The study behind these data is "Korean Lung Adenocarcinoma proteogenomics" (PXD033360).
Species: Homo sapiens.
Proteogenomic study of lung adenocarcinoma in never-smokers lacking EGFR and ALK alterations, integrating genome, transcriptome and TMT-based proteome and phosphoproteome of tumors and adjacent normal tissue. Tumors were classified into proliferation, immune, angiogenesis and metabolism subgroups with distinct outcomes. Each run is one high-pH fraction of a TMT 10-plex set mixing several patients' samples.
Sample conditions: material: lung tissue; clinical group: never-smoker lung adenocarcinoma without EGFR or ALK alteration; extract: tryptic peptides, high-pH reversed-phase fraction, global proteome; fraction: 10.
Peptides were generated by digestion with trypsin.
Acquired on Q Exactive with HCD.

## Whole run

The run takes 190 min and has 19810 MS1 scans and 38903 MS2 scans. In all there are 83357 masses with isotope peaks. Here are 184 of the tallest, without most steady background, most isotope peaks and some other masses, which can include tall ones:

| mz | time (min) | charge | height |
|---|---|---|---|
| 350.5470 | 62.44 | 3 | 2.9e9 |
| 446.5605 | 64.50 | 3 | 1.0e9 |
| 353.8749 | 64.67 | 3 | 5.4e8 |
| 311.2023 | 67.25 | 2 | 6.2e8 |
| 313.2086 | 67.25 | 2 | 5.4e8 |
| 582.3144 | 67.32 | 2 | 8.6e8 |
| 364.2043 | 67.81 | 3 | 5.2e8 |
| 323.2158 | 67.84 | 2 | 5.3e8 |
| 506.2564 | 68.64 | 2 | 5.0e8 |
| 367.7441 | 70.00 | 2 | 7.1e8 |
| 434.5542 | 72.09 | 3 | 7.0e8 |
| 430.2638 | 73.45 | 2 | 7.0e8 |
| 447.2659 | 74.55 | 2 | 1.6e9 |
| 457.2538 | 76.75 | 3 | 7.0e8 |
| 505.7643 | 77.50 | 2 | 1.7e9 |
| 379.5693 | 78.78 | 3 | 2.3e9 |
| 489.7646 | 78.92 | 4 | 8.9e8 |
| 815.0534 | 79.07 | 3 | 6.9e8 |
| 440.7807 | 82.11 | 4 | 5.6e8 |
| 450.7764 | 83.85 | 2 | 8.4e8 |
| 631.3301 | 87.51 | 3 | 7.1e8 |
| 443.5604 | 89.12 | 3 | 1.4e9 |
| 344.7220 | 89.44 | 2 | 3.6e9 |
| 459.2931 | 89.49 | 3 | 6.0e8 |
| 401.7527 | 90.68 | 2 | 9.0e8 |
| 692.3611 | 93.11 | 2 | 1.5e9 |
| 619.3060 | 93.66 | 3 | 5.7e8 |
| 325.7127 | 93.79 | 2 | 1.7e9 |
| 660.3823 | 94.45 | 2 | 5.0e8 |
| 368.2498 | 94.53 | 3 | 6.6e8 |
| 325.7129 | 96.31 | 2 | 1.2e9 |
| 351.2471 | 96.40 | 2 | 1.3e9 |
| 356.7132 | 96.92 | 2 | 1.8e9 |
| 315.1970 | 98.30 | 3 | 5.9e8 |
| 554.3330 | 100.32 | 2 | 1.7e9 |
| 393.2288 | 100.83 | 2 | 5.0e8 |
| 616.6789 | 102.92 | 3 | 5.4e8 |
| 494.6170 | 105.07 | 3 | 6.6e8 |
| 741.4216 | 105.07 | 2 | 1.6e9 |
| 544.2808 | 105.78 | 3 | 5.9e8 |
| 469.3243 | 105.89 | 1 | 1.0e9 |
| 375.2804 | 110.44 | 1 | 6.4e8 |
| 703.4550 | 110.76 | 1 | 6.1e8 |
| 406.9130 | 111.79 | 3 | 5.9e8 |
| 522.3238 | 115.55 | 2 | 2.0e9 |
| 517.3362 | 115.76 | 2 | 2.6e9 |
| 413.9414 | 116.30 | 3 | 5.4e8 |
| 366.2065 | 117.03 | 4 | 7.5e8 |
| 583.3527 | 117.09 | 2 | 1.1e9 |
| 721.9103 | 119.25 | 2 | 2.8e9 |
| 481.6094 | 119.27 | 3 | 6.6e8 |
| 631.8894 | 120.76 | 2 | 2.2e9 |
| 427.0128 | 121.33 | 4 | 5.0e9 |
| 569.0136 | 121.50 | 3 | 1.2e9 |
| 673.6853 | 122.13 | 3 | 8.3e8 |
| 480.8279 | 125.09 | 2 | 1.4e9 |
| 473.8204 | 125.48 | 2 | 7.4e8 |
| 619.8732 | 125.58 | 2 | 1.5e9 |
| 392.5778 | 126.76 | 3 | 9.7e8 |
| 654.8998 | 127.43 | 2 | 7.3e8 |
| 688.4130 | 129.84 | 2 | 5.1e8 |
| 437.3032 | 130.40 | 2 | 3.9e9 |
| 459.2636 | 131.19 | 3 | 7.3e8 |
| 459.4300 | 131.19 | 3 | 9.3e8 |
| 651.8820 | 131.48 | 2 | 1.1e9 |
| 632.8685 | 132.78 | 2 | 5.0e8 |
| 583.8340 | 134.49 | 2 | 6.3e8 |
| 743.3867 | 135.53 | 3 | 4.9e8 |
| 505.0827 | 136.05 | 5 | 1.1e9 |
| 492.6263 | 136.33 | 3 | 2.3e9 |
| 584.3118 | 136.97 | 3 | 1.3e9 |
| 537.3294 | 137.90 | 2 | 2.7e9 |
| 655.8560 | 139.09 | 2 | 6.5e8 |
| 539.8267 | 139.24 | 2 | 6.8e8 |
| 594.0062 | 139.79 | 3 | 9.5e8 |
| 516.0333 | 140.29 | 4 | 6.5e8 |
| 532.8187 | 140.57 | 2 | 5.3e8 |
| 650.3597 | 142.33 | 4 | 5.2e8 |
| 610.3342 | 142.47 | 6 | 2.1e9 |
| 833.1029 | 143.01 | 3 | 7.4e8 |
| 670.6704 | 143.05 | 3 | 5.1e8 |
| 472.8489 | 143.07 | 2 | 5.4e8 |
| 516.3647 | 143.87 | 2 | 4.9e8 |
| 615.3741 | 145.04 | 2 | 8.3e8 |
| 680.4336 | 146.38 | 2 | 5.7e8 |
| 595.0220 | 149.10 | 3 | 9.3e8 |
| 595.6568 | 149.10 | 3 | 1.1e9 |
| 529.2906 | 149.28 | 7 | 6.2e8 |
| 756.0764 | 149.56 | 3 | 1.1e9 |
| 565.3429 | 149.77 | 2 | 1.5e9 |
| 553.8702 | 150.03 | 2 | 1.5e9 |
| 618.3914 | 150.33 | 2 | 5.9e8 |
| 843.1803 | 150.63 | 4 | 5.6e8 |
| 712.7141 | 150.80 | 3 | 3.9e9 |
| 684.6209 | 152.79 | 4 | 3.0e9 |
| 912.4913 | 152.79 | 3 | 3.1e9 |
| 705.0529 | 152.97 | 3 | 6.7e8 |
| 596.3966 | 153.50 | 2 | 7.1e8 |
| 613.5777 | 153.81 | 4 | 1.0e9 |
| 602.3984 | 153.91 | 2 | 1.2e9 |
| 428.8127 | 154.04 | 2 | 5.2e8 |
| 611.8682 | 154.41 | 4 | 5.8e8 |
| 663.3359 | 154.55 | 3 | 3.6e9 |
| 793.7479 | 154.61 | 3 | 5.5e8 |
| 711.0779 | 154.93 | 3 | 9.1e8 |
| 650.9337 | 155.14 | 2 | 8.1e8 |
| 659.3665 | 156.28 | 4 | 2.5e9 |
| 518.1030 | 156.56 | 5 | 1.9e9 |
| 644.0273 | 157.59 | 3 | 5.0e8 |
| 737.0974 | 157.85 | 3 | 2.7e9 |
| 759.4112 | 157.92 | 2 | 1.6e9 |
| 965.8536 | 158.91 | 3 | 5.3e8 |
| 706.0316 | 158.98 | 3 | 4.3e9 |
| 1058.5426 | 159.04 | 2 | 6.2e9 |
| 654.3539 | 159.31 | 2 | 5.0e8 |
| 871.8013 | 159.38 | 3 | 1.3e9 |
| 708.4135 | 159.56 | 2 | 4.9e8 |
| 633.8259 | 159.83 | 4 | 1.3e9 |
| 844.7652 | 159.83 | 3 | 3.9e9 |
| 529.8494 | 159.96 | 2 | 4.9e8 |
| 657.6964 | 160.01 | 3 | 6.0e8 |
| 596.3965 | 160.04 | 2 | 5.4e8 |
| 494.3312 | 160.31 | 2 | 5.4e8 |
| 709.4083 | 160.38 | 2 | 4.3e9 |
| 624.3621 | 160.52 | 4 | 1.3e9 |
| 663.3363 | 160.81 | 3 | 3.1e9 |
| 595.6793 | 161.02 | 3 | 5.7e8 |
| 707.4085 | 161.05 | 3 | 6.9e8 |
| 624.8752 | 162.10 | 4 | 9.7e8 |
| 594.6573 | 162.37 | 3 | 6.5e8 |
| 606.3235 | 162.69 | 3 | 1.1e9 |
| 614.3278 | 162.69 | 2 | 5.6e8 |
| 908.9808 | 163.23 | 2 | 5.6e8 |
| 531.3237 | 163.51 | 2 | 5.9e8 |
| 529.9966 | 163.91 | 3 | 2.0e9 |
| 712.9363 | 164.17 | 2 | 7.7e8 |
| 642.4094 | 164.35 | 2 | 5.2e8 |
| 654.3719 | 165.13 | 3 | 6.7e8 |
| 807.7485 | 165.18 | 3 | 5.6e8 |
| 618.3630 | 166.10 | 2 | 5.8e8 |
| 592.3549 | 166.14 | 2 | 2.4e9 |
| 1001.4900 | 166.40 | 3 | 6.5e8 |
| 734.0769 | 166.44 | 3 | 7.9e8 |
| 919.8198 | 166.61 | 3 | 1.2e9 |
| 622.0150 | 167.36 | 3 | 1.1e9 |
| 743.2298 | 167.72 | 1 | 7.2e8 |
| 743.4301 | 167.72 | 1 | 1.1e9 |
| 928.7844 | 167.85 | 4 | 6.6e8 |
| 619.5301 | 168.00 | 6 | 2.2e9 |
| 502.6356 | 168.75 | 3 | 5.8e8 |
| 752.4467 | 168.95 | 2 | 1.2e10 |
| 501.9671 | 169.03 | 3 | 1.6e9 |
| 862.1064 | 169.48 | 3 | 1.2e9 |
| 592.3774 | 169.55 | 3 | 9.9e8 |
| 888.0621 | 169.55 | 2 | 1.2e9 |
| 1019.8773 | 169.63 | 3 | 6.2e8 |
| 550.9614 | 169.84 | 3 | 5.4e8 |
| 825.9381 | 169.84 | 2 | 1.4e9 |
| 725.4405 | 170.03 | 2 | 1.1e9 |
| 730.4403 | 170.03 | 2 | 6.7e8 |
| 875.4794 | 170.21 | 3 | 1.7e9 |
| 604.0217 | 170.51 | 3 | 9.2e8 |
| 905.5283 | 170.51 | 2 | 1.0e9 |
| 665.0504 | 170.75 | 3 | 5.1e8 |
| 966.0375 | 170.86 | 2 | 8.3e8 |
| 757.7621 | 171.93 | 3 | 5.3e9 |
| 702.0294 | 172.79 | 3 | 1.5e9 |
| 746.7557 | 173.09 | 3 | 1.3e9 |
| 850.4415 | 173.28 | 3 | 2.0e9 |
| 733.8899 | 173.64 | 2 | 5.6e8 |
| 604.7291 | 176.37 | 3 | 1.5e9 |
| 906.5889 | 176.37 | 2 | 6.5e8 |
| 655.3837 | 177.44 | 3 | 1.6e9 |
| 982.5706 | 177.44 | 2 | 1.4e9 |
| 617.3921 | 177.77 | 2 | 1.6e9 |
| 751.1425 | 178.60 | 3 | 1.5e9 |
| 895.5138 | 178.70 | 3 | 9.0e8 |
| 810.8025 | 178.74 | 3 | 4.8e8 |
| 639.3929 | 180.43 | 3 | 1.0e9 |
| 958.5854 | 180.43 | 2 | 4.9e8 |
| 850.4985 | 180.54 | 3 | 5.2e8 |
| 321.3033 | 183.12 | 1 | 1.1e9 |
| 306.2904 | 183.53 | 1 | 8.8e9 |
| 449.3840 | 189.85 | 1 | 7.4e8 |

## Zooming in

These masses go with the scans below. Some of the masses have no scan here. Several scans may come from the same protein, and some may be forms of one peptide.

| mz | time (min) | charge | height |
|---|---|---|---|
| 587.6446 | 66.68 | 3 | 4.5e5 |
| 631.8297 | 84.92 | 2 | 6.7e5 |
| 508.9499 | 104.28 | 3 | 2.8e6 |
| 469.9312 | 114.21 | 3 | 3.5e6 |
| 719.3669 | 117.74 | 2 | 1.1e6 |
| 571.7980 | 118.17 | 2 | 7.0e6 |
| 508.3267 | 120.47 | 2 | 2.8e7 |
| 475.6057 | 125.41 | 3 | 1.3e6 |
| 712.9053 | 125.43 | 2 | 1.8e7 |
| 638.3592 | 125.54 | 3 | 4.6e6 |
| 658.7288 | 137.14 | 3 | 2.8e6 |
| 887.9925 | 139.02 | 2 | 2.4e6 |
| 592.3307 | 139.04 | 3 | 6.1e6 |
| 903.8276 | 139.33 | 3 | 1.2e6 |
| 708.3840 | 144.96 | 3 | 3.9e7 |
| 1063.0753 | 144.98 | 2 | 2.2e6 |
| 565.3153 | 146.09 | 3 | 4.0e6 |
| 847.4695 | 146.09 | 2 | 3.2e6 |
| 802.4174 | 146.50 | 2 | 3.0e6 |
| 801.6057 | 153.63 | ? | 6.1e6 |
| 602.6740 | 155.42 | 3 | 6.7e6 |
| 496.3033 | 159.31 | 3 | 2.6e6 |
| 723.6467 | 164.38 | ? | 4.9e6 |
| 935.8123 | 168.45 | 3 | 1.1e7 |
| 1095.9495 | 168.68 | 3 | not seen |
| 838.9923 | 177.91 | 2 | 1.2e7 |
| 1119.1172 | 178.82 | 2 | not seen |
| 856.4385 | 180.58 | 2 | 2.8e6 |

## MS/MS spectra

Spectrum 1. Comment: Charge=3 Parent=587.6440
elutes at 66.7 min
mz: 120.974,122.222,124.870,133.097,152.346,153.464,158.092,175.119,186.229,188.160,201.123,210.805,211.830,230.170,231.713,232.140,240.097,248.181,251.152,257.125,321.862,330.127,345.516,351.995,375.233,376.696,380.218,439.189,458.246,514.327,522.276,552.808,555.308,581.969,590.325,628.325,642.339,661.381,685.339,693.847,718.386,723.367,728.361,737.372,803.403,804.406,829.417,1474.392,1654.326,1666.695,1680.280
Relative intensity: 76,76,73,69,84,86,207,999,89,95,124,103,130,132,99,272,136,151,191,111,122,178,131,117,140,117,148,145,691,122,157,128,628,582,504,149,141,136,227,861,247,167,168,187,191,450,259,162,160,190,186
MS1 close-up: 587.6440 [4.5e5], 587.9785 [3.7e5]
Interpreted peaks:
ion	m/z
y1 +R	175.12
y3 +SI	375.23
y5 +TN	590.33
y6 +Q	718.39
b2++ +[TMT6plex]-DR	251.15
b6++	458.25
b7++ +Q	522.28
b10++ +QTN	693.85
b11++ +S	737.37
y1-NH3	158.09
y7-NH3	829.42
b3-NH3	555.31
b4-NH3	642.34
b9-NH3++	628.33
b10-NH3++	685.34
b11-H2O++	728.36
parent-NH3+++	581.97
internal SI	201.12
internal QQ	257.13
intact tag	230.17
Sequence: [TMT6plex]-DRASQQQQTNSIR [confident, 98%]

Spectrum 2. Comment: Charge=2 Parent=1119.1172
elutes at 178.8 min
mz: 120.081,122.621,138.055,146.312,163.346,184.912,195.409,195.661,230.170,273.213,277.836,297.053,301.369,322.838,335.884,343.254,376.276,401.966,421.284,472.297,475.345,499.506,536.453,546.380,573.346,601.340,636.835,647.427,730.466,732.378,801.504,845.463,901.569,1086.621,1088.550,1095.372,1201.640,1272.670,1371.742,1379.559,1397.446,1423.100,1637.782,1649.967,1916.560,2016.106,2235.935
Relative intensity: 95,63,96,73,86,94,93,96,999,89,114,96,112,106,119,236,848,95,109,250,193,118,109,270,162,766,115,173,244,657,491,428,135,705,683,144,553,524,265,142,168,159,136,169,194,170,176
Interpreted peaks:
ion	m/z
y1 +K[TMT6plex]	376.28
y2 +V	475.35
y3 +A	546.38
y4 +T	647.43
b1 +[TMT6plex]-L	343.25
b2 +E	472.30
b3 +E	601.34
b4 +M	732.38
b5 +I	845.46
b7 +NE	1088.55
b8 +L	1201.64
b9 +A	1272.67
b10 +V	1371.74
y5-CH4SO	730.47
y6-CH4SO	801.50
a3	573.35
parent-CH4SO++	1086.62
intact tag	230.17
Sequence: [TMT6plex]-LEEMINELAVAM[Oxidation]TAVK[TMT6plex] with an M+1 precursor [confident, 99%]

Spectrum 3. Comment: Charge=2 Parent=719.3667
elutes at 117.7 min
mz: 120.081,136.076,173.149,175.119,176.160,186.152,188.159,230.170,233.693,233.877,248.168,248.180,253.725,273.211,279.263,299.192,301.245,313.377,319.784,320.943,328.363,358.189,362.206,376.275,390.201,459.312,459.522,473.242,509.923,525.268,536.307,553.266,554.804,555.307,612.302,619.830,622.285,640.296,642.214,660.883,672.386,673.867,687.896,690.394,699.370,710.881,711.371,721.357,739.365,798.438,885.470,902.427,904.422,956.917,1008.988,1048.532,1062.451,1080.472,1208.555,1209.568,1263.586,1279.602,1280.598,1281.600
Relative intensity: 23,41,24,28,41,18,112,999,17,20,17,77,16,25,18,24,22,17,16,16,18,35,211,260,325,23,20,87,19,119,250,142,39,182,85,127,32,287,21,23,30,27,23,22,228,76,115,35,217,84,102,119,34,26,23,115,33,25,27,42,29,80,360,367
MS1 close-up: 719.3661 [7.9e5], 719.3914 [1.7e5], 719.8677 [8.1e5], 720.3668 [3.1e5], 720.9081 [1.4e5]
Interpreted peaks:
ion	m/z
y1 +K[TMT6plex]	376.28
y2 +C[Carbamidomethyl]	536.31
y3 +Y	699.37
y4 +V	798.44
y5 +S	885.47
y6 +Y	1048.53
b1 +[TMT6plex]-C[Carbamidomethyl]	390.20
b2 +Y	553.27
b3 +S	640.30
b4 +V	739.37
b5 +Y	902.43
b6 +C[Carbamidomethyl]	1062.45
b3-H2O	622.29
b4-H2O	721.36
a1	362.21
a2	525.27
a3	612.30
a4	711.37
immonium Y	136.08
intact tag	230.17
Sequence: [TMT6plex]-C[Carbamidomethyl]YSVYC[Carbamidomethyl]K[TMT6plex] [confident, 99%]

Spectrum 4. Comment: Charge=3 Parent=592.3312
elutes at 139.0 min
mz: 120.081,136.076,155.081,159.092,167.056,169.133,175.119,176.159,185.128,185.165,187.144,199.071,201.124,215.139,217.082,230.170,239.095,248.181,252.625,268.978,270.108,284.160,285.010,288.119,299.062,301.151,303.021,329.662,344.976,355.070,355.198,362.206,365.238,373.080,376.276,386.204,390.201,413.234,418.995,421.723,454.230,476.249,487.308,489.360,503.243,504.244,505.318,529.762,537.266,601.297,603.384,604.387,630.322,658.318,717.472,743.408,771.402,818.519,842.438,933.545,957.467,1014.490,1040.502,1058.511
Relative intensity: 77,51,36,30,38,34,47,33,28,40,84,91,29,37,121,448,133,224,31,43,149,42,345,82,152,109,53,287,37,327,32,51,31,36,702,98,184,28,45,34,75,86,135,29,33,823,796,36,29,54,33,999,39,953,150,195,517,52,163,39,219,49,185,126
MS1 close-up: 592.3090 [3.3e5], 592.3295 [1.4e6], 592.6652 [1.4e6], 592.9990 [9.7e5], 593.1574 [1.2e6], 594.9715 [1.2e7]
Interpreted peaks:
ion	m/z
y1 +K[TMT6plex]	376.28
y2 +E	505.32
y3 +V	604.39
y4 +I	717.47
y5 +T	818.52
y6 +D	933.55
b1 +[TMT6plex]-C[Carbamidomethyl]	390.20
b2 +N	504.24
b3 +P	601.30
b4 +G	658.32
b5 +L	771.40
b6 +A	842.44
b7 +D	957.47
b8 +T	1058.51
y2-H2O	487.31
b8-H2O	1040.50
a1	362.21
a2	476.25
a4	630.32
a5	743.41
internal PG	155.08
internal LA	185.13
internal TI-CO	187.14
internal DT-H2O	199.07
internal TI	215.14
internal DT	217.08
internal ADT-H2O	270.11
internal ADT	288.12
internal PGLAD	454.23
intact tag	230.17
Sequence: [TMT6plex]-C[Carbamidomethyl]NPGLADTIVEK[TMT6plex] [confident, 99%]

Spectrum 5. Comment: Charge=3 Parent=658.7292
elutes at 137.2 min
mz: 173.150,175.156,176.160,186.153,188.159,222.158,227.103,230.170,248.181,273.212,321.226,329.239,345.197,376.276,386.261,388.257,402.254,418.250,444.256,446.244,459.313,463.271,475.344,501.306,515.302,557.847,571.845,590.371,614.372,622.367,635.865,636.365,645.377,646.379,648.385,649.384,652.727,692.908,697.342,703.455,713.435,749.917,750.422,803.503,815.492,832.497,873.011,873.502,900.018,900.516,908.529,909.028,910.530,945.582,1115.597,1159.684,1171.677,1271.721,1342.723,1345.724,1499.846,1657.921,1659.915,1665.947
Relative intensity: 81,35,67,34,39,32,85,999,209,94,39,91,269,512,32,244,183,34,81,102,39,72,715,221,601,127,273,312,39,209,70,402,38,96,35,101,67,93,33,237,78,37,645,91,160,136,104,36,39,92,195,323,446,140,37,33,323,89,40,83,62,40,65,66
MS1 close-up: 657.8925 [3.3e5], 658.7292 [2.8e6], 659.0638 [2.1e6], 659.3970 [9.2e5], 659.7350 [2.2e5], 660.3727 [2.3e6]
Interpreted peaks:
ion	m/z
y1 +K[TMT6plex]	376.28
y2 +V	475.34
y3 +D	590.37
y4 +I	703.46
y5 +E	832.50
y6 +L	945.58
y8 +PE	1171.68
y10++ +TK[TMT6plex]	815.49
b1 +[TMT6plex]-D	345.20
b2 +T	446.24
b3 +K[TMT6plex]	803.50
b3++	402.25
b5++ +PE	515.30
b6++ +L	571.85
b7 +E	1271.72
b7++	636.37
b8++ +I	692.91
b9 +D	1499.85
b9++	750.42
a2	418.25
parent-H2O+++	652.73
internal PE	227.10
internal TK[TMT6plex]	459.31
internal PELEID	697.34
intact tag	230.17
Sequence: [TMT6plex]-DTK[TMT6plex]PELEIDVK[TMT6plex] [confident, 99%]

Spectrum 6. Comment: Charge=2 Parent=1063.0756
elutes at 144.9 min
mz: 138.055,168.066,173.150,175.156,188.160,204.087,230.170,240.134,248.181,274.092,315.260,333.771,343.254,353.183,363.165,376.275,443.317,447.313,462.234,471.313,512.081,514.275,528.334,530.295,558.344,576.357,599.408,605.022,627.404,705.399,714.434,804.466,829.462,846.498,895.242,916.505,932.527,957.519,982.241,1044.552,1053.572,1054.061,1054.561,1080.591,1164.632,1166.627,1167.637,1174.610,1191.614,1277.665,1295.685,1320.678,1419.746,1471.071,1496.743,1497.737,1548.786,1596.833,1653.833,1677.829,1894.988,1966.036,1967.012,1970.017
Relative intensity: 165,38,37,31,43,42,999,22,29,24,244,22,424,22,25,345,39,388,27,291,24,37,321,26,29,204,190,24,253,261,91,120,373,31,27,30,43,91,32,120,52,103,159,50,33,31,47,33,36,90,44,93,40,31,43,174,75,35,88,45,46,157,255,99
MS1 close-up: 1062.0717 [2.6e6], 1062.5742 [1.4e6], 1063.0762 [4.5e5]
Interpreted peaks:
ion	m/z
y1 +K[TMT6plex]	376.28
y2 +A	447.31
y3 +E	576.36
y4 +E	705.40
y5 +V	804.47
y6 +Q	932.53
y8 +SF	1166.63
y11 +SDQ	1496.74
b1 +[TMT6plex]-L	343.25
b2 +Q	471.31
b3 +G	528.33
b4 +V	627.40
b5 +S	714.43
b6 +D	829.46
b7 +Q	957.52
b8 +S	1044.55
b9 +F	1191.61
y3-H2O	558.34
y9-NH3	1277.67
a1	315.26
a2	443.32
a4	599.41
internal QSF	363.17
internal SFQV	462.23
intact tag	230.17
y8 isotope	1167.64
y11 isotope	1497.74
Sequence: [TMT6plex]-LQGVSDQSFQVEEAK[TMT6plex] with an M+2 precursor [leaning, 80%] / [TMT6plex]-LQGVSDQSFQ[Deamidated]VEEAK[TMT6plex] with an M+1 precursor [doubtful, 20%]
The extra dalton could be deamidation or an isotope peak.

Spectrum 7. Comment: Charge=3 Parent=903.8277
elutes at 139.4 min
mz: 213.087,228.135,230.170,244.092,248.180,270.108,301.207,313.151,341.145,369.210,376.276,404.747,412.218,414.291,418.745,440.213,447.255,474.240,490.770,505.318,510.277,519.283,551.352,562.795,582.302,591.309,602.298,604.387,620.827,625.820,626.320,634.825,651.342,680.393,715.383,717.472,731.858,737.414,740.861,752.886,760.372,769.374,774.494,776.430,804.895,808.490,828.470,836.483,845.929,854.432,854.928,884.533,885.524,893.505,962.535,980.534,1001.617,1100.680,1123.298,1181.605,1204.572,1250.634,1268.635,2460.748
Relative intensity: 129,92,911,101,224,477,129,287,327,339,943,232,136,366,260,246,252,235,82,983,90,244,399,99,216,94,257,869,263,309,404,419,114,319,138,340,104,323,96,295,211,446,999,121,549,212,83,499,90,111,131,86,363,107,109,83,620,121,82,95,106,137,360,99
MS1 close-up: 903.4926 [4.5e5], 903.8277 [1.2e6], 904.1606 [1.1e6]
Interpreted peaks:
ion	m/z
y1 +K[TMT6plex]	376.28
y2 +E	505.32
y3 +V	604.39
y4 +L	717.47
y5 +G	774.49
y7 +VQ	1001.62
y8 +V	1100.68
b1 +[TMT6plex]-A	301.21
b2 +L	414.29
b3 +H	551.35
b4 +E	680.39
b5 +G	737.41
b5++	369.21
b6 +V	836.48
b6++	418.75
b7 +G	893.51
b7++	447.26
b8 +S	980.53
b8++	490.77
b9++ +G	519.28
b10++ +S	562.80
b11 +G	1181.61
b11++	591.31
b12 +S	1268.64
b12++	634.83
b14++ +PD	740.86
b15++ +G	769.37
b16++ +A	804.90
b17++ +V	854.43
y6-H2O	884.53
y6-NH3	885.52
b9-H2O++	510.28
b11-H2O++	582.30
b12-H2O	1250.63
b12-H2O++	625.82
b14-H2O++	731.86
b15-H2O++	760.37
a6	808.49
internal PD	213.09
internal VQ	228.14
internal DGA	244.09
internal PDG	270.11
internal PDGA	341.15
internal PDGAV	440.21
intact tag	230.17
b12-H2O++ isotope	626.32
b17++ isotope	854.93
Sequence: [TMT6plex]-ALHEGVGSGSGSPDGAVVQGLVEK[TMT6plex] with an M+1 precursor [confident, 99%]

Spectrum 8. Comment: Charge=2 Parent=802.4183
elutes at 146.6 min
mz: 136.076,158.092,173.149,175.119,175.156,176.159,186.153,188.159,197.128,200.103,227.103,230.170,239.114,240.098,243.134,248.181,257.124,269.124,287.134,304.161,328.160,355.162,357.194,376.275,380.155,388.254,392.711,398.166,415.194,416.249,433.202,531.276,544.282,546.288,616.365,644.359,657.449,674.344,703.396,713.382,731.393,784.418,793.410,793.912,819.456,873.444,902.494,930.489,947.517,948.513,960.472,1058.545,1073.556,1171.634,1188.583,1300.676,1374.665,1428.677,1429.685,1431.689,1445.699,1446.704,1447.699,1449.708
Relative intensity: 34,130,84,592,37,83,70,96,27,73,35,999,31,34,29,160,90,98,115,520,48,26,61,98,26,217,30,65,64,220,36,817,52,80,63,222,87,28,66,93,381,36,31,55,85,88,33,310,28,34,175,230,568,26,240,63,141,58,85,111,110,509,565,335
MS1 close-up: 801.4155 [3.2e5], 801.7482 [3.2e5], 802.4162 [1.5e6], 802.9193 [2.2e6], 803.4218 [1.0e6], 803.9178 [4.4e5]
Interpreted peaks:
ion	m/z
y1 +R	175.12
y2 +E	304.16
y3 +E	433.20
y4 +I	546.29
y5 +Q	674.34
y7 +AQ	873.44
y8 +S	960.47
y9 +L	1073.56
y10 +D	1188.58
b1 +[TMT6plex]-W	416.25
b2 +D	531.28
b3 +L	644.36
b4 +S	731.39
b6 +AQ	930.49
b7 +Q	1058.55
b8 +I	1171.63
b9 +E	1300.68
y1-NH3	158.09
y2-NH3	287.13
y3-H2O	415.19
b4-H2O	713.38
b5-H2O	784.42
a1	388.25
a3	616.37
a4	703.40
a6	902.49
parent-H2O++	793.41
internal AQ	200.10
internal IE	243.13
internal QQ	257.12
internal AQQ	328.16
intact tag	230.17
parent-H2O++ isotope	793.91
Sequence: [TMT6plex]-WDLSAQQIEER [confident, 99%]

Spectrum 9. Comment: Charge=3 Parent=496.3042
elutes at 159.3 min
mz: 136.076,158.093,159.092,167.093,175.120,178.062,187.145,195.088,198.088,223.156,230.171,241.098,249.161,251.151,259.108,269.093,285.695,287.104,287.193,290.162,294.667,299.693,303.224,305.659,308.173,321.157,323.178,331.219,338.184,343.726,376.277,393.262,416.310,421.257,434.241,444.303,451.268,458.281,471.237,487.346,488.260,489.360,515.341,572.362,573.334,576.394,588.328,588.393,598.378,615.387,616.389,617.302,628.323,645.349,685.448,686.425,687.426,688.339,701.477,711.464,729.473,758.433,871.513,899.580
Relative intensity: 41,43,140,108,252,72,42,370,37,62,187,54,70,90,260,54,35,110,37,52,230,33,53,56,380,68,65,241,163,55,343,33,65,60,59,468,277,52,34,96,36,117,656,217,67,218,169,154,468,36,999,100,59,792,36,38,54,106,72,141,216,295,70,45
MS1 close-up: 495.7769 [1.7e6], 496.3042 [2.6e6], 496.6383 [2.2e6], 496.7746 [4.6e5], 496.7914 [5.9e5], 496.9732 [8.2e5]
Interpreted peaks:
ion	m/z
y1 +R	175.12
y2 +Y	338.18
y3 +L	451.27
y4 +H	588.33
y4++	294.67
y5 +G	645.35
y5++	323.18
y6 +I	758.43
y7 +L	871.51
b1 +[TMT6plex]-T	331.22
b2 +L	444.30
b3 +A	515.34
b4 +T	616.39
b5 +L	729.47
b7 +IG	899.58
y1-NH3	158.09
y2-NH3	321.16
y3-NH3	434.24
y5-NH3	628.32
b4-H2O	598.38
b5-H2O	711.46
a1	303.22
a2	416.31
a3	487.35
a4	588.39
a5	701.48
internal GH-CO	167.09
internal GH	195.09
internal HL-CO	223.16
internal HL	251.15
internal IGH	308.17
internal LIGH	421.26
internal GHLY	471.24
immonium Y	136.08
intact tag	230.17
Sequence: [TMT6plex]-TLATLIGHLYR [confident, 99%]

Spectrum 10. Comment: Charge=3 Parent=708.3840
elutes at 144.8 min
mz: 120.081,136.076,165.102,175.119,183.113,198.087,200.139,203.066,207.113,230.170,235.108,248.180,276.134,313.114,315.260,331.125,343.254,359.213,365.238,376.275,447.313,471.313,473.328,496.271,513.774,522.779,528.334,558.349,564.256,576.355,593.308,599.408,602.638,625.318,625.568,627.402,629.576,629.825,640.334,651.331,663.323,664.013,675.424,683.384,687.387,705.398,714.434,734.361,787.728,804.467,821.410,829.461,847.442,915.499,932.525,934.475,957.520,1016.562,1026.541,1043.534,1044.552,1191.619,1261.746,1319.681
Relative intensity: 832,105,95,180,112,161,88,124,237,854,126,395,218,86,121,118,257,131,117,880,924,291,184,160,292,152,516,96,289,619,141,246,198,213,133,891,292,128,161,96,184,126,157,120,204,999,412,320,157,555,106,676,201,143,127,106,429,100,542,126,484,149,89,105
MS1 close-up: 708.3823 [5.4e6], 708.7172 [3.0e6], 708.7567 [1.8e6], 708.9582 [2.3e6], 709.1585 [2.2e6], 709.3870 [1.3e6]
Interpreted peaks:
ion	m/z
y1 +K[TMT6plex]	376.28
y2 +A	447.31
y3 +E	576.36
y4 +E	705.40
y5 +V	804.47
y6 +Q	932.53
b1 +[TMT6plex]-L	343.25
b2 +Q	471.31
b3 +G	528.33
b4 +V	627.40
b5 +S	714.43
b6 +D	829.46
b7 +Q	957.52
b8 +S	1044.55
b9 +F	1191.62
b10 +Q	1319.68
y3-H2O	558.35
y4-H2O	687.39
y6-NH3	915.50
b8-H2O	1026.54
a1	315.26
a4	599.41
a8	1016.56
internal SD	203.07
internal SF-CO	207.11
internal SF	235.11
internal FQ	276.13
internal SDQ-H2O	313.11
internal SDQ	331.13
immonium F	120.08
intact tag	230.17
Sequence: [TMT6plex]-LQGVSDQSFQVEEAK[TMT6plex] [confident, 99%]

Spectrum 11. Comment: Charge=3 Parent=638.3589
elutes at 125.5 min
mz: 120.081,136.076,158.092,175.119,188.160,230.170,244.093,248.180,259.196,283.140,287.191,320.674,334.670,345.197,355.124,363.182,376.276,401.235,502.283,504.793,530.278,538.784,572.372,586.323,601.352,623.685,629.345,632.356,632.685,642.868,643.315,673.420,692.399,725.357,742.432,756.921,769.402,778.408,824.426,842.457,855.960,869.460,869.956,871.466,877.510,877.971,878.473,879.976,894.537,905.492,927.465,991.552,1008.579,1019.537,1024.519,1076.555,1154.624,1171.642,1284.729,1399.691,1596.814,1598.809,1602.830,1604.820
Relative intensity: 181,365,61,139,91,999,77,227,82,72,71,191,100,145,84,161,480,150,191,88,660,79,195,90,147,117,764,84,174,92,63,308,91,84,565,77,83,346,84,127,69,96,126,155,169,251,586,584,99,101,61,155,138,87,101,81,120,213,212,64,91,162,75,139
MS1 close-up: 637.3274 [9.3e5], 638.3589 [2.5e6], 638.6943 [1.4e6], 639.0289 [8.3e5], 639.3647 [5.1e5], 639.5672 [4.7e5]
Interpreted peaks:
ion	m/z
y1 +K[TMT6plex]	376.28
y6	894.54
y7 +N	1008.58
y7++	504.79
y8 +Y	1171.64
y8++	586.32
y9 +L	1284.73
y9++	642.87
y10++ +V	692.40
y11++ +E	756.92
b1 +[TMT6plex]-G	287.19
b2 +N	401.24
b3 +E	530.28
b4 +V	629.35
b5 +L	742.43
b6 +Y	905.49
b7 +N	1019.54
b8 +G	1076.56
b12++	769.40
y3-NH3	572.37
y4-NH3	673.42
y6-NH3	877.51
y7-NH3	991.55
y8-NH3	1154.62
a1	259.20
a3	502.28
a4	601.35
parent-H2O+++	632.36
parent-NH3+++	632.69
internal NE	244.09
immonium F	120.08
immonium Y	136.08
intact tag	230.17
Sequence: [TMT6plex]-GNEVLYNGFTGRK[TMT6plex] [confident, 99%]

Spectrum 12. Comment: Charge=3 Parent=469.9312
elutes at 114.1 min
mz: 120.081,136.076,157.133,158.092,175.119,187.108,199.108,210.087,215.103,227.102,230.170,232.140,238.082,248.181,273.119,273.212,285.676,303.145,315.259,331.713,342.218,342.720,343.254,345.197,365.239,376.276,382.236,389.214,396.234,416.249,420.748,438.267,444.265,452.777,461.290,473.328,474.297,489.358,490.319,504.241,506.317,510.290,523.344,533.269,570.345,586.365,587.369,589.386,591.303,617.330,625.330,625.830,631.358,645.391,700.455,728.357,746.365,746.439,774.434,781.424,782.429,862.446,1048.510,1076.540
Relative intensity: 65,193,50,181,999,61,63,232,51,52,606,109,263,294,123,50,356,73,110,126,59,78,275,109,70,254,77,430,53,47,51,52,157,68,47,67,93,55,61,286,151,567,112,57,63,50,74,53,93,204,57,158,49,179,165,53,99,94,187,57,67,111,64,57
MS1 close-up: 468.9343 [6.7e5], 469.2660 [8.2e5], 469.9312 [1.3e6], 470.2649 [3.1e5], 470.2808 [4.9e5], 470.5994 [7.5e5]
Interpreted peaks:
ion	m/z
y1 +R	175.12
y3 +VD	389.21
y4 +D	504.24
y5 +I	617.33
y6 +E	746.37
y8++ +YR	533.27
b1 +[TMT6plex]-I	343.25
b2 +Y	506.32
b3++ +R	331.71
b4++ +E	396.23
b5++ +I	452.78
b6++ +D	510.29
y1-NH3	158.09
y2-NH3	273.12
y6-H2O	728.36
y8-NH3	1048.51
b3-NH3	645.39
b4-NH3	774.43
b5-NH3++	444.27
a1	315.26
internal DV-CO	187.11
internal DV	215.10
immonium Y	136.08
intact tag	230.17
Sequence: [TMT6plex]-IYREIDVDR [confident, 99%]

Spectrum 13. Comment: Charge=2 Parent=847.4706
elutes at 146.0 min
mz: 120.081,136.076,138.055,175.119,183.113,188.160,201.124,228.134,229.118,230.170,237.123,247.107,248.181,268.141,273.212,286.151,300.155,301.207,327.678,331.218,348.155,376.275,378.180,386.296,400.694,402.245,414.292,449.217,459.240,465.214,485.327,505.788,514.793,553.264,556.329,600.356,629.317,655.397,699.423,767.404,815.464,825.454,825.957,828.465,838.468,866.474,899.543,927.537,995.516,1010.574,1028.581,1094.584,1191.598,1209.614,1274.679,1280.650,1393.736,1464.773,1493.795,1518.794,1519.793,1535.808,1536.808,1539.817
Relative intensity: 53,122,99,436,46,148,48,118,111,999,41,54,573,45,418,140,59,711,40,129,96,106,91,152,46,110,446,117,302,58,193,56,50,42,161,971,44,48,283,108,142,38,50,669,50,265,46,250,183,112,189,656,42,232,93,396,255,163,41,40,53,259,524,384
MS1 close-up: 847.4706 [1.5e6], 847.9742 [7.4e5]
Interpreted peaks:
ion	m/z
y1 +R	175.12
y3 +VQ	402.25
y6 +TYT	767.40
y7 +V	866.47
y8 +E	995.52
y9 +V	1094.58
y10 +D	1209.61
y11 +A	1280.65
y12 +L	1393.74
b1 +[TMT6plex]-A	301.21
b2 +L	414.29
b3 +A	485.33
b4 +D	600.36
b5 +V	699.42
b6 +E	828.47
b7 +V	927.54
b8 +T	1028.58
y2-NH3	286.15
y10-H2O	1191.60
b8-H2O	1010.57
b10-H2O	1274.68
a1	273.21
a2	386.30
a7	899.54
parent-H2O++	838.47
internal VT-H2O	183.11
internal VT	201.12
internal VQ	228.13
internal VE	229.12
internal LAD	300.16
immonium Y	136.08
intact tag	230.17
Sequence: [TMT6plex]-ALADVEVTYTVQR [confident, 99%]

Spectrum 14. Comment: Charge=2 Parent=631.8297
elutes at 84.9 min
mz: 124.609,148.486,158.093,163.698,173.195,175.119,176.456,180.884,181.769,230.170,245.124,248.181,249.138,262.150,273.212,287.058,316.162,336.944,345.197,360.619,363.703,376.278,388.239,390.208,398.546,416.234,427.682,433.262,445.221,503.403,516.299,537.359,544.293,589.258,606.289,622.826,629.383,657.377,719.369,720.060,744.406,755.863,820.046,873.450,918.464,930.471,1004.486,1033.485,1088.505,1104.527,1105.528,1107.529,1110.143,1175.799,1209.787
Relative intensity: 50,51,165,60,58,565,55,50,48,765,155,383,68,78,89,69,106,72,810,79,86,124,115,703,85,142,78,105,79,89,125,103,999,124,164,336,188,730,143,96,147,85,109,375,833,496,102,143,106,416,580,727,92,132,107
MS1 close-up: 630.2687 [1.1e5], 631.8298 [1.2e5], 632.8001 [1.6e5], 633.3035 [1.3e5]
Interpreted peaks:
ion	m/z
y1 +R	175.12
y2 +S	262.15
y4 +GA	390.21
y6 +SE	606.29
y7 +I	719.37
y9 +AQ	918.46
b1 +[TMT6plex]-D	345.20
b2 +A	416.23
b3 +Q	544.29
b4 +I	657.38
b5 +S	744.41
b6 +E	873.45
b7 +G	930.47
y1-NH3	158.09
y2-NH3	245.12
y3-NH3	316.16
y6-NH3	589.26
a2	388.24
a3	516.30
a4	629.38
parent-H2O++	622.83
intact tag	230.17
Sequence: [TMT6plex]-DAQISEGASR [confident, 99%]

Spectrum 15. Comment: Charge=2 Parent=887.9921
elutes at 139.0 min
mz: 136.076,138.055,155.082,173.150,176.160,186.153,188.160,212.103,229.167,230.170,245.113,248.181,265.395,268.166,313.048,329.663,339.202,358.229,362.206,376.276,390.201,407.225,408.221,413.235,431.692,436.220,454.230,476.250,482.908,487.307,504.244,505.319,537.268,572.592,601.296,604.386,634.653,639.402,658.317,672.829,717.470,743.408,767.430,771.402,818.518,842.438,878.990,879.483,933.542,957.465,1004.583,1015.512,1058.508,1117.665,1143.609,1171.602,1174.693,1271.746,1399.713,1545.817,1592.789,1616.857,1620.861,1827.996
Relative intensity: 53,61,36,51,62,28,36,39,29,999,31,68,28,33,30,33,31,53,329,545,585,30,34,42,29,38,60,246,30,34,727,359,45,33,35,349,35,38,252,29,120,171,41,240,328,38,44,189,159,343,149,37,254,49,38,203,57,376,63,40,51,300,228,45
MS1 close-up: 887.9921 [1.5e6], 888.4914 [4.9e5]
Same neutral mass as scan 4, in a different charge state and at about the same time. Recurring here: that scan's b7, b8, y1, y2, y3, y4, y5 and y6.
Interpreted peaks:
ion	m/z
y1 +K[TMT6plex]	376.28
y2 +E	505.32
y3 +V	604.39
y4 +I	717.47
y5 +T	818.52
y6 +D	933.54
y7 +A	1004.58
y8 +L	1117.67
y9 +G	1174.69
y10 +P	1271.75
b1 +[TMT6plex]-C[Carbamidomethyl]	390.20
b2 +N	504.24
b3 +P	601.30
b4 +G	658.32
b5 +L	771.40
b6 +A	842.44
b7 +D	957.47
b8 +T	1058.51
b9 +I	1171.60
b11 +VE	1399.71
y2-H2O	487.31
a1	362.21
a2	476.25
a5	743.41
a9	1143.61
parent-H2O++	878.99
parent-NH3++	879.48
internal PG	155.08
internal NP	212.10
internal PGL	268.17
internal PGLA	339.20
internal PGLAD	454.23
intact tag	230.17
Sequence: [TMT6plex]-C[Carbamidomethyl]NPGLADTIVEK[TMT6plex] [confident, 99%]

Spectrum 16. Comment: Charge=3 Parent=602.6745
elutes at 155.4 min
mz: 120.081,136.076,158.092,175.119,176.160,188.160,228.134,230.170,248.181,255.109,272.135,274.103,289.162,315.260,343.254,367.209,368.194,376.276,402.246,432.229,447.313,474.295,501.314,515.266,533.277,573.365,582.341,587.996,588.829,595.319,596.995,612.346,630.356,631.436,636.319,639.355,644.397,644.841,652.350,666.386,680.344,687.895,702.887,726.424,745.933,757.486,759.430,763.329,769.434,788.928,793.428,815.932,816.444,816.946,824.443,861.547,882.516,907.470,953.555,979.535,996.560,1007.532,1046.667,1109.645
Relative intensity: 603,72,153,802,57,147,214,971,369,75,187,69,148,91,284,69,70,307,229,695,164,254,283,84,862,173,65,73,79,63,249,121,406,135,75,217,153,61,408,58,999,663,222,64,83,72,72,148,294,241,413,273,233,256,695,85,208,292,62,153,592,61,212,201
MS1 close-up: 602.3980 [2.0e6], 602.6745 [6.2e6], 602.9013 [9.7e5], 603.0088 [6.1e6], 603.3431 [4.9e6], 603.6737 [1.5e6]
Interpreted peaks:
ion	m/z
y1 +R	175.12
y2 +N	289.16
y3 +L	402.25
y4 +V	501.31
y5 +E	630.36
y11++	687.90
b2 +[TMT6plex]-SD	432.23
b3 +T	533.28
b4 +F	680.34
b5 +I	793.43
b6 +N	907.47
b8++ +LR	588.83
b10++ +EV	702.89
b11++ +L	759.43
b12++ +N	816.44
y1-NH3	158.09
y2-NH3	272.14
y5-H2O	612.35
y6-NH3	769.43
y7-NH3	882.52
y8-NH3	996.56
y9-NH3	1109.65
b3-H2O	515.27
b9-NH3++	644.84
a4	652.35
parent-NH3+++	597.00
internal IN	228.13
immonium F	120.08
intact tag	230.17
b12++ isotope	816.95
Sequence: [TMT6plex]-SDTFINLREVLNR [confident, 99%]

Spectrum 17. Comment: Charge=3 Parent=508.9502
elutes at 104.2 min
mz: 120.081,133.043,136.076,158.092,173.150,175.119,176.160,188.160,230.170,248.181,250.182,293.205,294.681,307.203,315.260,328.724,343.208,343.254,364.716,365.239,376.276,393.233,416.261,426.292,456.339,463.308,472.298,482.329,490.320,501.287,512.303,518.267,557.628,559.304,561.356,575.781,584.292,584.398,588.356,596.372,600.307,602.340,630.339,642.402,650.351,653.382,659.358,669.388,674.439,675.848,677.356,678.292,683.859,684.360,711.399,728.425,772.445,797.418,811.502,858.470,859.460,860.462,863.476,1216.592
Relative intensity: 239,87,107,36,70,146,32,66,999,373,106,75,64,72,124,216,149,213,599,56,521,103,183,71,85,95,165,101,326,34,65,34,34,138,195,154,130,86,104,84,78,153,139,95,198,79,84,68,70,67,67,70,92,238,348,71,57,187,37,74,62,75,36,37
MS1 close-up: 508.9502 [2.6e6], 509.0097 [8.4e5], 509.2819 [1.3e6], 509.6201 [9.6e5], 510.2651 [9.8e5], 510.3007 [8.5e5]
Interpreted peaks:
ion	m/z
y1 +K[TMT6plex]	376.28
y2 +N	490.32
y3 +C[Carbamidomethyl]	650.35
y4 +F	797.42
b1 +[TMT6plex]-I	343.25
b2++ +R	250.18
b3++ +N	307.20
b4 +D	728.43
b4++	364.72
b6++ +FC[Carbamidomethyl]	518.27
b2-NH3	482.33
b3-NH3	596.37
b4-NH3	711.40
b5-NH3	858.47
a1	315.26
immonium F	120.08
immonium C(cam)	133.04
intact tag	230.17
Sequence: [TMT6plex]-IRNDFC[Carbamidomethyl]NK[TMT6plex] [confident, 99%]

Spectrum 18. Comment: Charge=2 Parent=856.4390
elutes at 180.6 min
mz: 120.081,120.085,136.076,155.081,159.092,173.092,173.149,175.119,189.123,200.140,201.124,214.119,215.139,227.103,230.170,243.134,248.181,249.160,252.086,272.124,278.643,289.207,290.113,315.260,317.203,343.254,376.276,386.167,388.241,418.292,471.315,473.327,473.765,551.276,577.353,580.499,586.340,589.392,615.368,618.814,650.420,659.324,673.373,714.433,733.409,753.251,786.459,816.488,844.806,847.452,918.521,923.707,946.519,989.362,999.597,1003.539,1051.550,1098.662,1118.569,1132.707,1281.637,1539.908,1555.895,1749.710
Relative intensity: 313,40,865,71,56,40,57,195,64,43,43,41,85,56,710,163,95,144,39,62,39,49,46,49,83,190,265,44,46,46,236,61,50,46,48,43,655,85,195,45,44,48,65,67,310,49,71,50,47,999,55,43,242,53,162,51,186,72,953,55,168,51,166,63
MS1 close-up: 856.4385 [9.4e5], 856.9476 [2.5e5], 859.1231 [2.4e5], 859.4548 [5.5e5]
Interpreted peaks:
ion	m/z
y2 +AV	189.12
b1 +[TMT6plex]-L	343.25
b2 +Q	471.32
b3 +D	586.34
b4 +F	733.41
b5 +N	847.45
b6 +V	946.52
b7 +G	1003.54
b8 +D	1118.57
b9 +Y	1281.64
a1	315.26
a6	918.52
internal NV	214.12
internal IE-CO	215.14
internal IE	243.13
internal VGD	272.12
internal NVGD	386.17
immonium F	120.08
immonium Y	136.08
intact tag	230.17
Sequence: [TMT6plex]-LQDFNVGDYIEAV [confident, 99%]

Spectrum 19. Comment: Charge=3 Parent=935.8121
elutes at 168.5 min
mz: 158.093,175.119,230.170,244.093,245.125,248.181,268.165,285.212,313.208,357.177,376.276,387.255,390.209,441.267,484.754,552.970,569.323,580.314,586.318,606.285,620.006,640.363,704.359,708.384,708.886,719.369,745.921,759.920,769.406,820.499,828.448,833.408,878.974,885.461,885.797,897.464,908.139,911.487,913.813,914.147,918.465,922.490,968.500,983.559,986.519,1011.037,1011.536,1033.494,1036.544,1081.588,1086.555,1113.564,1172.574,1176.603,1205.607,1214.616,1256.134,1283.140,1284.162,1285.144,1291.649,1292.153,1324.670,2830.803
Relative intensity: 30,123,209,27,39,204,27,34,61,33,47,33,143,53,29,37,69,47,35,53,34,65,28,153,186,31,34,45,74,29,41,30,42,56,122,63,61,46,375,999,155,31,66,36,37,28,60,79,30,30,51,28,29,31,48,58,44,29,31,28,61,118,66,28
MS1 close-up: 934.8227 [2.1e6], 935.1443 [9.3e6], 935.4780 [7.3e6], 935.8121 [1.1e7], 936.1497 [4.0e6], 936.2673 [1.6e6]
Interpreted peaks:
ion	m/z
y1 +R	175.12
y4 +GAS	390.21
y6 +SE	606.29
y7 +I	719.37
y9 +AQ	918.47
y10 +D	1033.49
y13++ +ILR	708.38
y17++	922.49
y18++ +Q	986.52
y20++ +AE	1086.56
y22++ +QQ	1214.62
b4	704.36
b5 +E	833.41
y1-NH3	158.09
y2-NH3	245.13
y11-NH3	1172.57
y22-H2O++	1205.61
b2-CH4SO	441.27
b3-CH4SO	569.32
b4-CH4SO	640.36
b5-CH4SO	769.41
b6-CH4SO	897.46
b7-CH4SO	968.50
b8-CH4SO	1081.59
parent-CH4SO+++	914.15
intact tag	230.17
y13++ isotope	708.89
Sequence: [TMT6plex]-M[Oxidation]QQAEQALQ[Deamidated]DILRDAQISEGASR with an M+1 precursor [tentative, 45%] / [TMT6plex]-M[Oxidation]QQAEQALQDILRDAQISEGASR with an M+2 precursor [doubtful, 35%] / [TMT6plex]-M[Oxidation]QQAEQ[Deamidated]ALQDILRDAQISEGASR with an M+1 precursor [doubtful, 10%]
The extra dalton could be deamidation or an isotope peak.

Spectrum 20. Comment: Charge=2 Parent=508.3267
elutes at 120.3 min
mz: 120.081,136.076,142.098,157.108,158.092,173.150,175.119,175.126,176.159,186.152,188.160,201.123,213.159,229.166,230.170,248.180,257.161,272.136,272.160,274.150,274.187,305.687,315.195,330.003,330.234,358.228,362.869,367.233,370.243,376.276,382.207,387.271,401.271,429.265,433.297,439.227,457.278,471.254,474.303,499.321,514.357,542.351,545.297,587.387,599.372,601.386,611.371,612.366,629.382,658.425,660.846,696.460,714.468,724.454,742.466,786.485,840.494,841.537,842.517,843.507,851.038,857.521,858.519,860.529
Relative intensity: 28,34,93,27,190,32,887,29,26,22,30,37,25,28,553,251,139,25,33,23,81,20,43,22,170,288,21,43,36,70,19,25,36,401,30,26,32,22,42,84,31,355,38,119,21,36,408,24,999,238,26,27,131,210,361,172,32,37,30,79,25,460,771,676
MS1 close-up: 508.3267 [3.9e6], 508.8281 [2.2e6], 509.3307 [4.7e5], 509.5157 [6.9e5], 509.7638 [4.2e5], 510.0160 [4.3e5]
Interpreted peaks:
ion	m/z
y1 +R	175.12
y2 +V	274.19
y3 +L	387.27
y4 +S	474.30
y5 +L	587.39
y6 +A	658.43
b1 +[TMT6plex]-Q	358.23
b2 +A	429.27
b3 +L	542.35
b4 +S	629.38
b5 +L	742.47
b6 +V	841.54
y1-H2O	157.11
y1-NH3	158.09
y2-NH3	257.16
y3-NH3	370.24
y4-NH3	457.28
b4-H2O	611.37
b5-H2O	724.45
a1	330.23
a2	401.27
a3	514.36
a4	601.39
a5	714.47
parent-H2O++	499.32
internal LS	201.12
internal LV	213.16
internal ALS	272.16
intact tag	230.17
Sequence: [TMT6plex]-QALSLVR [confident, 99%]

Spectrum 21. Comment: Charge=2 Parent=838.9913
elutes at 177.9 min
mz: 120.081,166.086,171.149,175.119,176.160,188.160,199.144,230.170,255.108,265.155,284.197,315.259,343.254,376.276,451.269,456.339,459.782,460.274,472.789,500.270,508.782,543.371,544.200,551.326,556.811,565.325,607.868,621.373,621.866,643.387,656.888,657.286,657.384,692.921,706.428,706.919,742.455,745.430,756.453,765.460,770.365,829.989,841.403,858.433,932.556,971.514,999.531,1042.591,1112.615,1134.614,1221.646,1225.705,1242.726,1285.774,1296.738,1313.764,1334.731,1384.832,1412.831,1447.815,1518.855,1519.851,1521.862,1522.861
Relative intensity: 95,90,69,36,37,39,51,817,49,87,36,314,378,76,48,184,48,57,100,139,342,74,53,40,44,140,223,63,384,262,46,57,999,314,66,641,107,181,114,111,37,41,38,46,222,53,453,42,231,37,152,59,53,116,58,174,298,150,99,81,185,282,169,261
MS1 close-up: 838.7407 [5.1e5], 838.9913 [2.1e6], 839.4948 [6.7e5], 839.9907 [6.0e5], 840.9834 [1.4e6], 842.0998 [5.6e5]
Interpreted peaks:
ion	m/z
y1 +F	166.09
y2 +V	265.16
y8	932.56
y10 +SD	1134.61
y11 +S	1221.65
y12 +I	1334.73
b1 +[TMT6plex]-I	343.25
b2 +I	456.34
b3 +S	543.37
b5 +SD	745.43
b6++ +R	451.27
b7++ +D	508.78
b8++ +L	565.33
b9 +L	1242.73
b9++	621.87
b10 +A	1313.76
b10++	657.38
b11 +V	1412.83
b11++	706.92
b12++ +V	756.45
b7-NH3	999.53
b7-NH3++	500.27
b8-NH3	1112.62
b8-NH3++	556.81
b9-NH3	1225.71
b10-NH3	1296.74
a1	315.26
a10	1285.77
a11	1384.83
parent-H2O++	829.99
internal VV-CO	171.15
internal VV	199.14
internal LAV	284.20
immonium F	120.08
intact tag	230.17
Sequence: [TMT6plex]-IISSDRDLLAVVF [confident, 99%]

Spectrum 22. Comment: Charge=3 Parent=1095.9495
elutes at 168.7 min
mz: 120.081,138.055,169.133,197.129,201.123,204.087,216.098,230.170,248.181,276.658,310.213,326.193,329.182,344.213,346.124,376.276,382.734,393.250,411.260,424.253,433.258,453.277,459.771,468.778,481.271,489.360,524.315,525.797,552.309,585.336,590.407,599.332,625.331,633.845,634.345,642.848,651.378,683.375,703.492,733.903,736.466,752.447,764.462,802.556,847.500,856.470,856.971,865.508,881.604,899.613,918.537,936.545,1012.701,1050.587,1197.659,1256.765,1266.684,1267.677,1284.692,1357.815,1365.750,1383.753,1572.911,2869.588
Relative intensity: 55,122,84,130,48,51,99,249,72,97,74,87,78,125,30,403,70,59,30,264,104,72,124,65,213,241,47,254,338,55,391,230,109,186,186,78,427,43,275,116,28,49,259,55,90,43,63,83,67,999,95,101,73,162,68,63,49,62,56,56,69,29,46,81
Interpreted peaks:
ion	m/z
y1 +K[TMT6plex]	376.28
y2 +L	489.36
y3 +T	590.41
y4 +L	703.49
y5 +V	802.56
y6 +P	899.61
y7 +I	1012.70
y9 +DE	1256.77
y10 +T	1357.82
y12 +SQ	1572.91
b1 +[TMT6plex]-N	344.21
b2 +H	481.27
b3 +A	552.31
b3++	276.66
b4 +V	651.38
b4++	326.19
b5 +L	764.46
b5++	382.73
b6 +T	865.51
b6++	433.26
b7 +A	936.55
b7++	468.78
b8 +N	1050.59
b8++	525.80
b9 +F	1197.66
b9++	599.33
b10 +S	1284.69
b10++	642.85
b11 +V	1383.75
b14++ +TNL	856.47
y6-H2O	881.60
b4-NH3	634.35
b6-H2O	847.50
b6-H2O++	424.25
b7-H2O	918.54
b7-H2O++	459.77
b10-H2O	1266.68
b10-H2O++	633.85
b11-H2O	1365.75
b11-H2O++	683.38
b12-H2O++	733.90
a2	453.28
a3	524.32
a5	736.47
internal PV-CO	169.13
internal PV	197.13
internal VT	201.12
internal TN	216.10
internal IPV	310.21
internal TNL	329.18
internal TDE	346.12
internal PVLT	411.26
immonium F	120.08
intact tag	230.17
b14++ isotope	856.97
b10-H2O isotope	1267.68
Sequence: [TMT6plex]-NHAVLTANFSVTNLSQTDEIPVLTLK[TMT6plex] with an M+2 precursor [confident, 98%]

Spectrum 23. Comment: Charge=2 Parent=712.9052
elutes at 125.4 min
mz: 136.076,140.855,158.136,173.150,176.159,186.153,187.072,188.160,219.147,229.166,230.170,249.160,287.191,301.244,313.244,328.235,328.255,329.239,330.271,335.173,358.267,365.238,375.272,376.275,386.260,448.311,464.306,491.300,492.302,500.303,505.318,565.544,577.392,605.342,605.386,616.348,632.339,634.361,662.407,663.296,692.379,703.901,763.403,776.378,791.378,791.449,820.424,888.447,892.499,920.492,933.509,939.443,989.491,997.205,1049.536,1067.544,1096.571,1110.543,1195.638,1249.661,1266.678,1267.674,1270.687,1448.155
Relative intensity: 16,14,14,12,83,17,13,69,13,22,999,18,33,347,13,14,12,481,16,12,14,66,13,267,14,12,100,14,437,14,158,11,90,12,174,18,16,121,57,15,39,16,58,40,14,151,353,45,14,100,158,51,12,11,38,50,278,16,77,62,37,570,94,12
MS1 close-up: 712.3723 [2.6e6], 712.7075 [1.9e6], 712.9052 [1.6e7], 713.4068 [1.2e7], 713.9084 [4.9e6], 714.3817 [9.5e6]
Interpreted peaks:
ion	m/z
y1 +K[TMT6plex]	376.28
y2 +E	505.32
y3 +E	634.36
y4 +E	763.40
y5 +G	820.42
y6 +I	933.51
y7 +Y	1096.57
b1 +[TMT6plex]-V	329.24
b2 +Y	492.30
b3 +I	605.39
b4 +G	662.41
b5 +E	791.45
b6 +E	920.49
b7 +E	1049.54
y1-H2O	358.27
y3-H2O	616.35
a1	301.24
a2	464.31
a3	577.39
a6	892.50
parent-H2O++	703.90
internal GE	187.07
immonium Y	136.08
intact tag	230.17
Sequence: [TMT6plex]-VYIGEEEK[TMT6plex] [confident, 99%]

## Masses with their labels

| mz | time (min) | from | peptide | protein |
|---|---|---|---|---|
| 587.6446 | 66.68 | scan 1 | [TMT6plex]-DRASQQQQTNSIR | NBN |
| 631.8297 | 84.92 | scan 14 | [TMT6plex]-DAQISEGASR | LAMC2 |
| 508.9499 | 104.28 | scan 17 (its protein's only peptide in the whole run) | [TMT6plex]-IRNDFC[Carbamidomethyl]NK[TMT6plex] | TRAPPC10 (rests on one peptide) |
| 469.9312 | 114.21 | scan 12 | [TMT6plex]-IYREIDVDR | CAPN2 |
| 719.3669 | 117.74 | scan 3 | [TMT6plex]-C[Carbamidomethyl]YSVYC[Carbamidomethyl]K[TMT6plex] | HMGCS1 |
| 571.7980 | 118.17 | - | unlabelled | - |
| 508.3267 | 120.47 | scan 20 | [TMT6plex]-QALSLVR | LAMC2 |
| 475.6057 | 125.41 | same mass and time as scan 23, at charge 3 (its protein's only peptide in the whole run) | [TMT6plex]-VYIGEEEK[TMT6plex] | PIP4K2C (rests on one peptide) |
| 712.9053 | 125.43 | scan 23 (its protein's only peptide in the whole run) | [TMT6plex]-VYIGEEEK[TMT6plex] | PIP4K2C (rests on one peptide) |
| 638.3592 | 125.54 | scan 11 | [TMT6plex]-GNEVLYNGFTGRK[TMT6plex] | POLR2B |
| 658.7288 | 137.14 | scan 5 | [TMT6plex]-DTK[TMT6plex]PELEIDVK[TMT6plex] | NBN |
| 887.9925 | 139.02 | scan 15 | [TMT6plex]-C[Carbamidomethyl]NPGLADTIVEK[TMT6plex] | PYGB |
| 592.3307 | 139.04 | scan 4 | [TMT6plex]-C[Carbamidomethyl]NPGLADTIVEK[TMT6plex] | PYGB |
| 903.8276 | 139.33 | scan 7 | [TMT6plex]-ALHEGVGSGSGSPDGAVVQGLVEK[TMT6plex] with an M+1 precursor | LAMC2 |
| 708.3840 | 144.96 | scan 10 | [TMT6plex]-LQGVSDQSFQVEEAK[TMT6plex] | LAMC2 |
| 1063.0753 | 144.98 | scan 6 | [TMT6plex]-LQGVSDQSFQVEEAK[TMT6plex] with an M+2 precursor (uncertain) | LAMC2 |
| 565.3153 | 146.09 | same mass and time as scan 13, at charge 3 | [TMT6plex]-ALADVEVTYTVQR | THOP1 |
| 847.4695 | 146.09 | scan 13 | [TMT6plex]-ALADVEVTYTVQR | THOP1 |
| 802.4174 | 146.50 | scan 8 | [TMT6plex]-WDLSAQQIEER | THOP1 |
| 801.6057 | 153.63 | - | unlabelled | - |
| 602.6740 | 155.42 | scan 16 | [TMT6plex]-SDTFINLREVLNR | CAPN2 |
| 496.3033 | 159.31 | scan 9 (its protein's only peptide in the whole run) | [TMT6plex]-TLATLIGHLYR | ARAP3 (rests on one peptide) |
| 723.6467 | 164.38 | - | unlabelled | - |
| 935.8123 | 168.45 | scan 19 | [TMT6plex]-M[Oxidation]QQAEQALQ[Deamidated]DILRDAQISEGASR with an M+1 precursor (uncertain) | LAMC2 |
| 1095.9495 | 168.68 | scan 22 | [TMT6plex]-NHAVLTANFSVTNLSQTDEIPVLTLK[TMT6plex] with an M+2 precursor | NBN |
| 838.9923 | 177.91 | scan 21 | [TMT6plex]-IISSDRDLLAVVF | XRCC6 |
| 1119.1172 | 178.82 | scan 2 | [TMT6plex]-LEEMINELAVAM[Oxidation]TAVK[TMT6plex] with an M+1 precursor | TMED2 |
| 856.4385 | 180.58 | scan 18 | [TMT6plex]-LQDFNVGDYIEAV | PYGB |

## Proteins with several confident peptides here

- Scans 1, 5 and 22: 3 peptides of Nibrin (NBN, O60934). These scans cover residues 44-69, 444-456 and 569-579 of its 754 residues.
- Scans 4, 15 and 18: 2 peptides of Glycogen phosphorylase, brain form (PYGB, P11216). These scans cover residues 255-267 and 496-507 of its 843 residues.
- Scans 6, 7, 10, 14, 19 and 20: 5 peptides of Laminin subunit gamma-2 (LAMC2, Q13753). These scans cover residues 653-675, 788-794, 796-819 and 858-872 of its 1193 residues.
- Scans 8 and 13: 2 peptides of Thimet oligopeptidase (THOP1, P52888). These scans cover residues 26-36 and 67-79 of its 689 residues.
- Scans 12 and 16: 2 peptides of Calpain-2 catalytic subunit (CAPN2, P17655). These scans cover residues 462-474 and 610-618 of its 700 residues.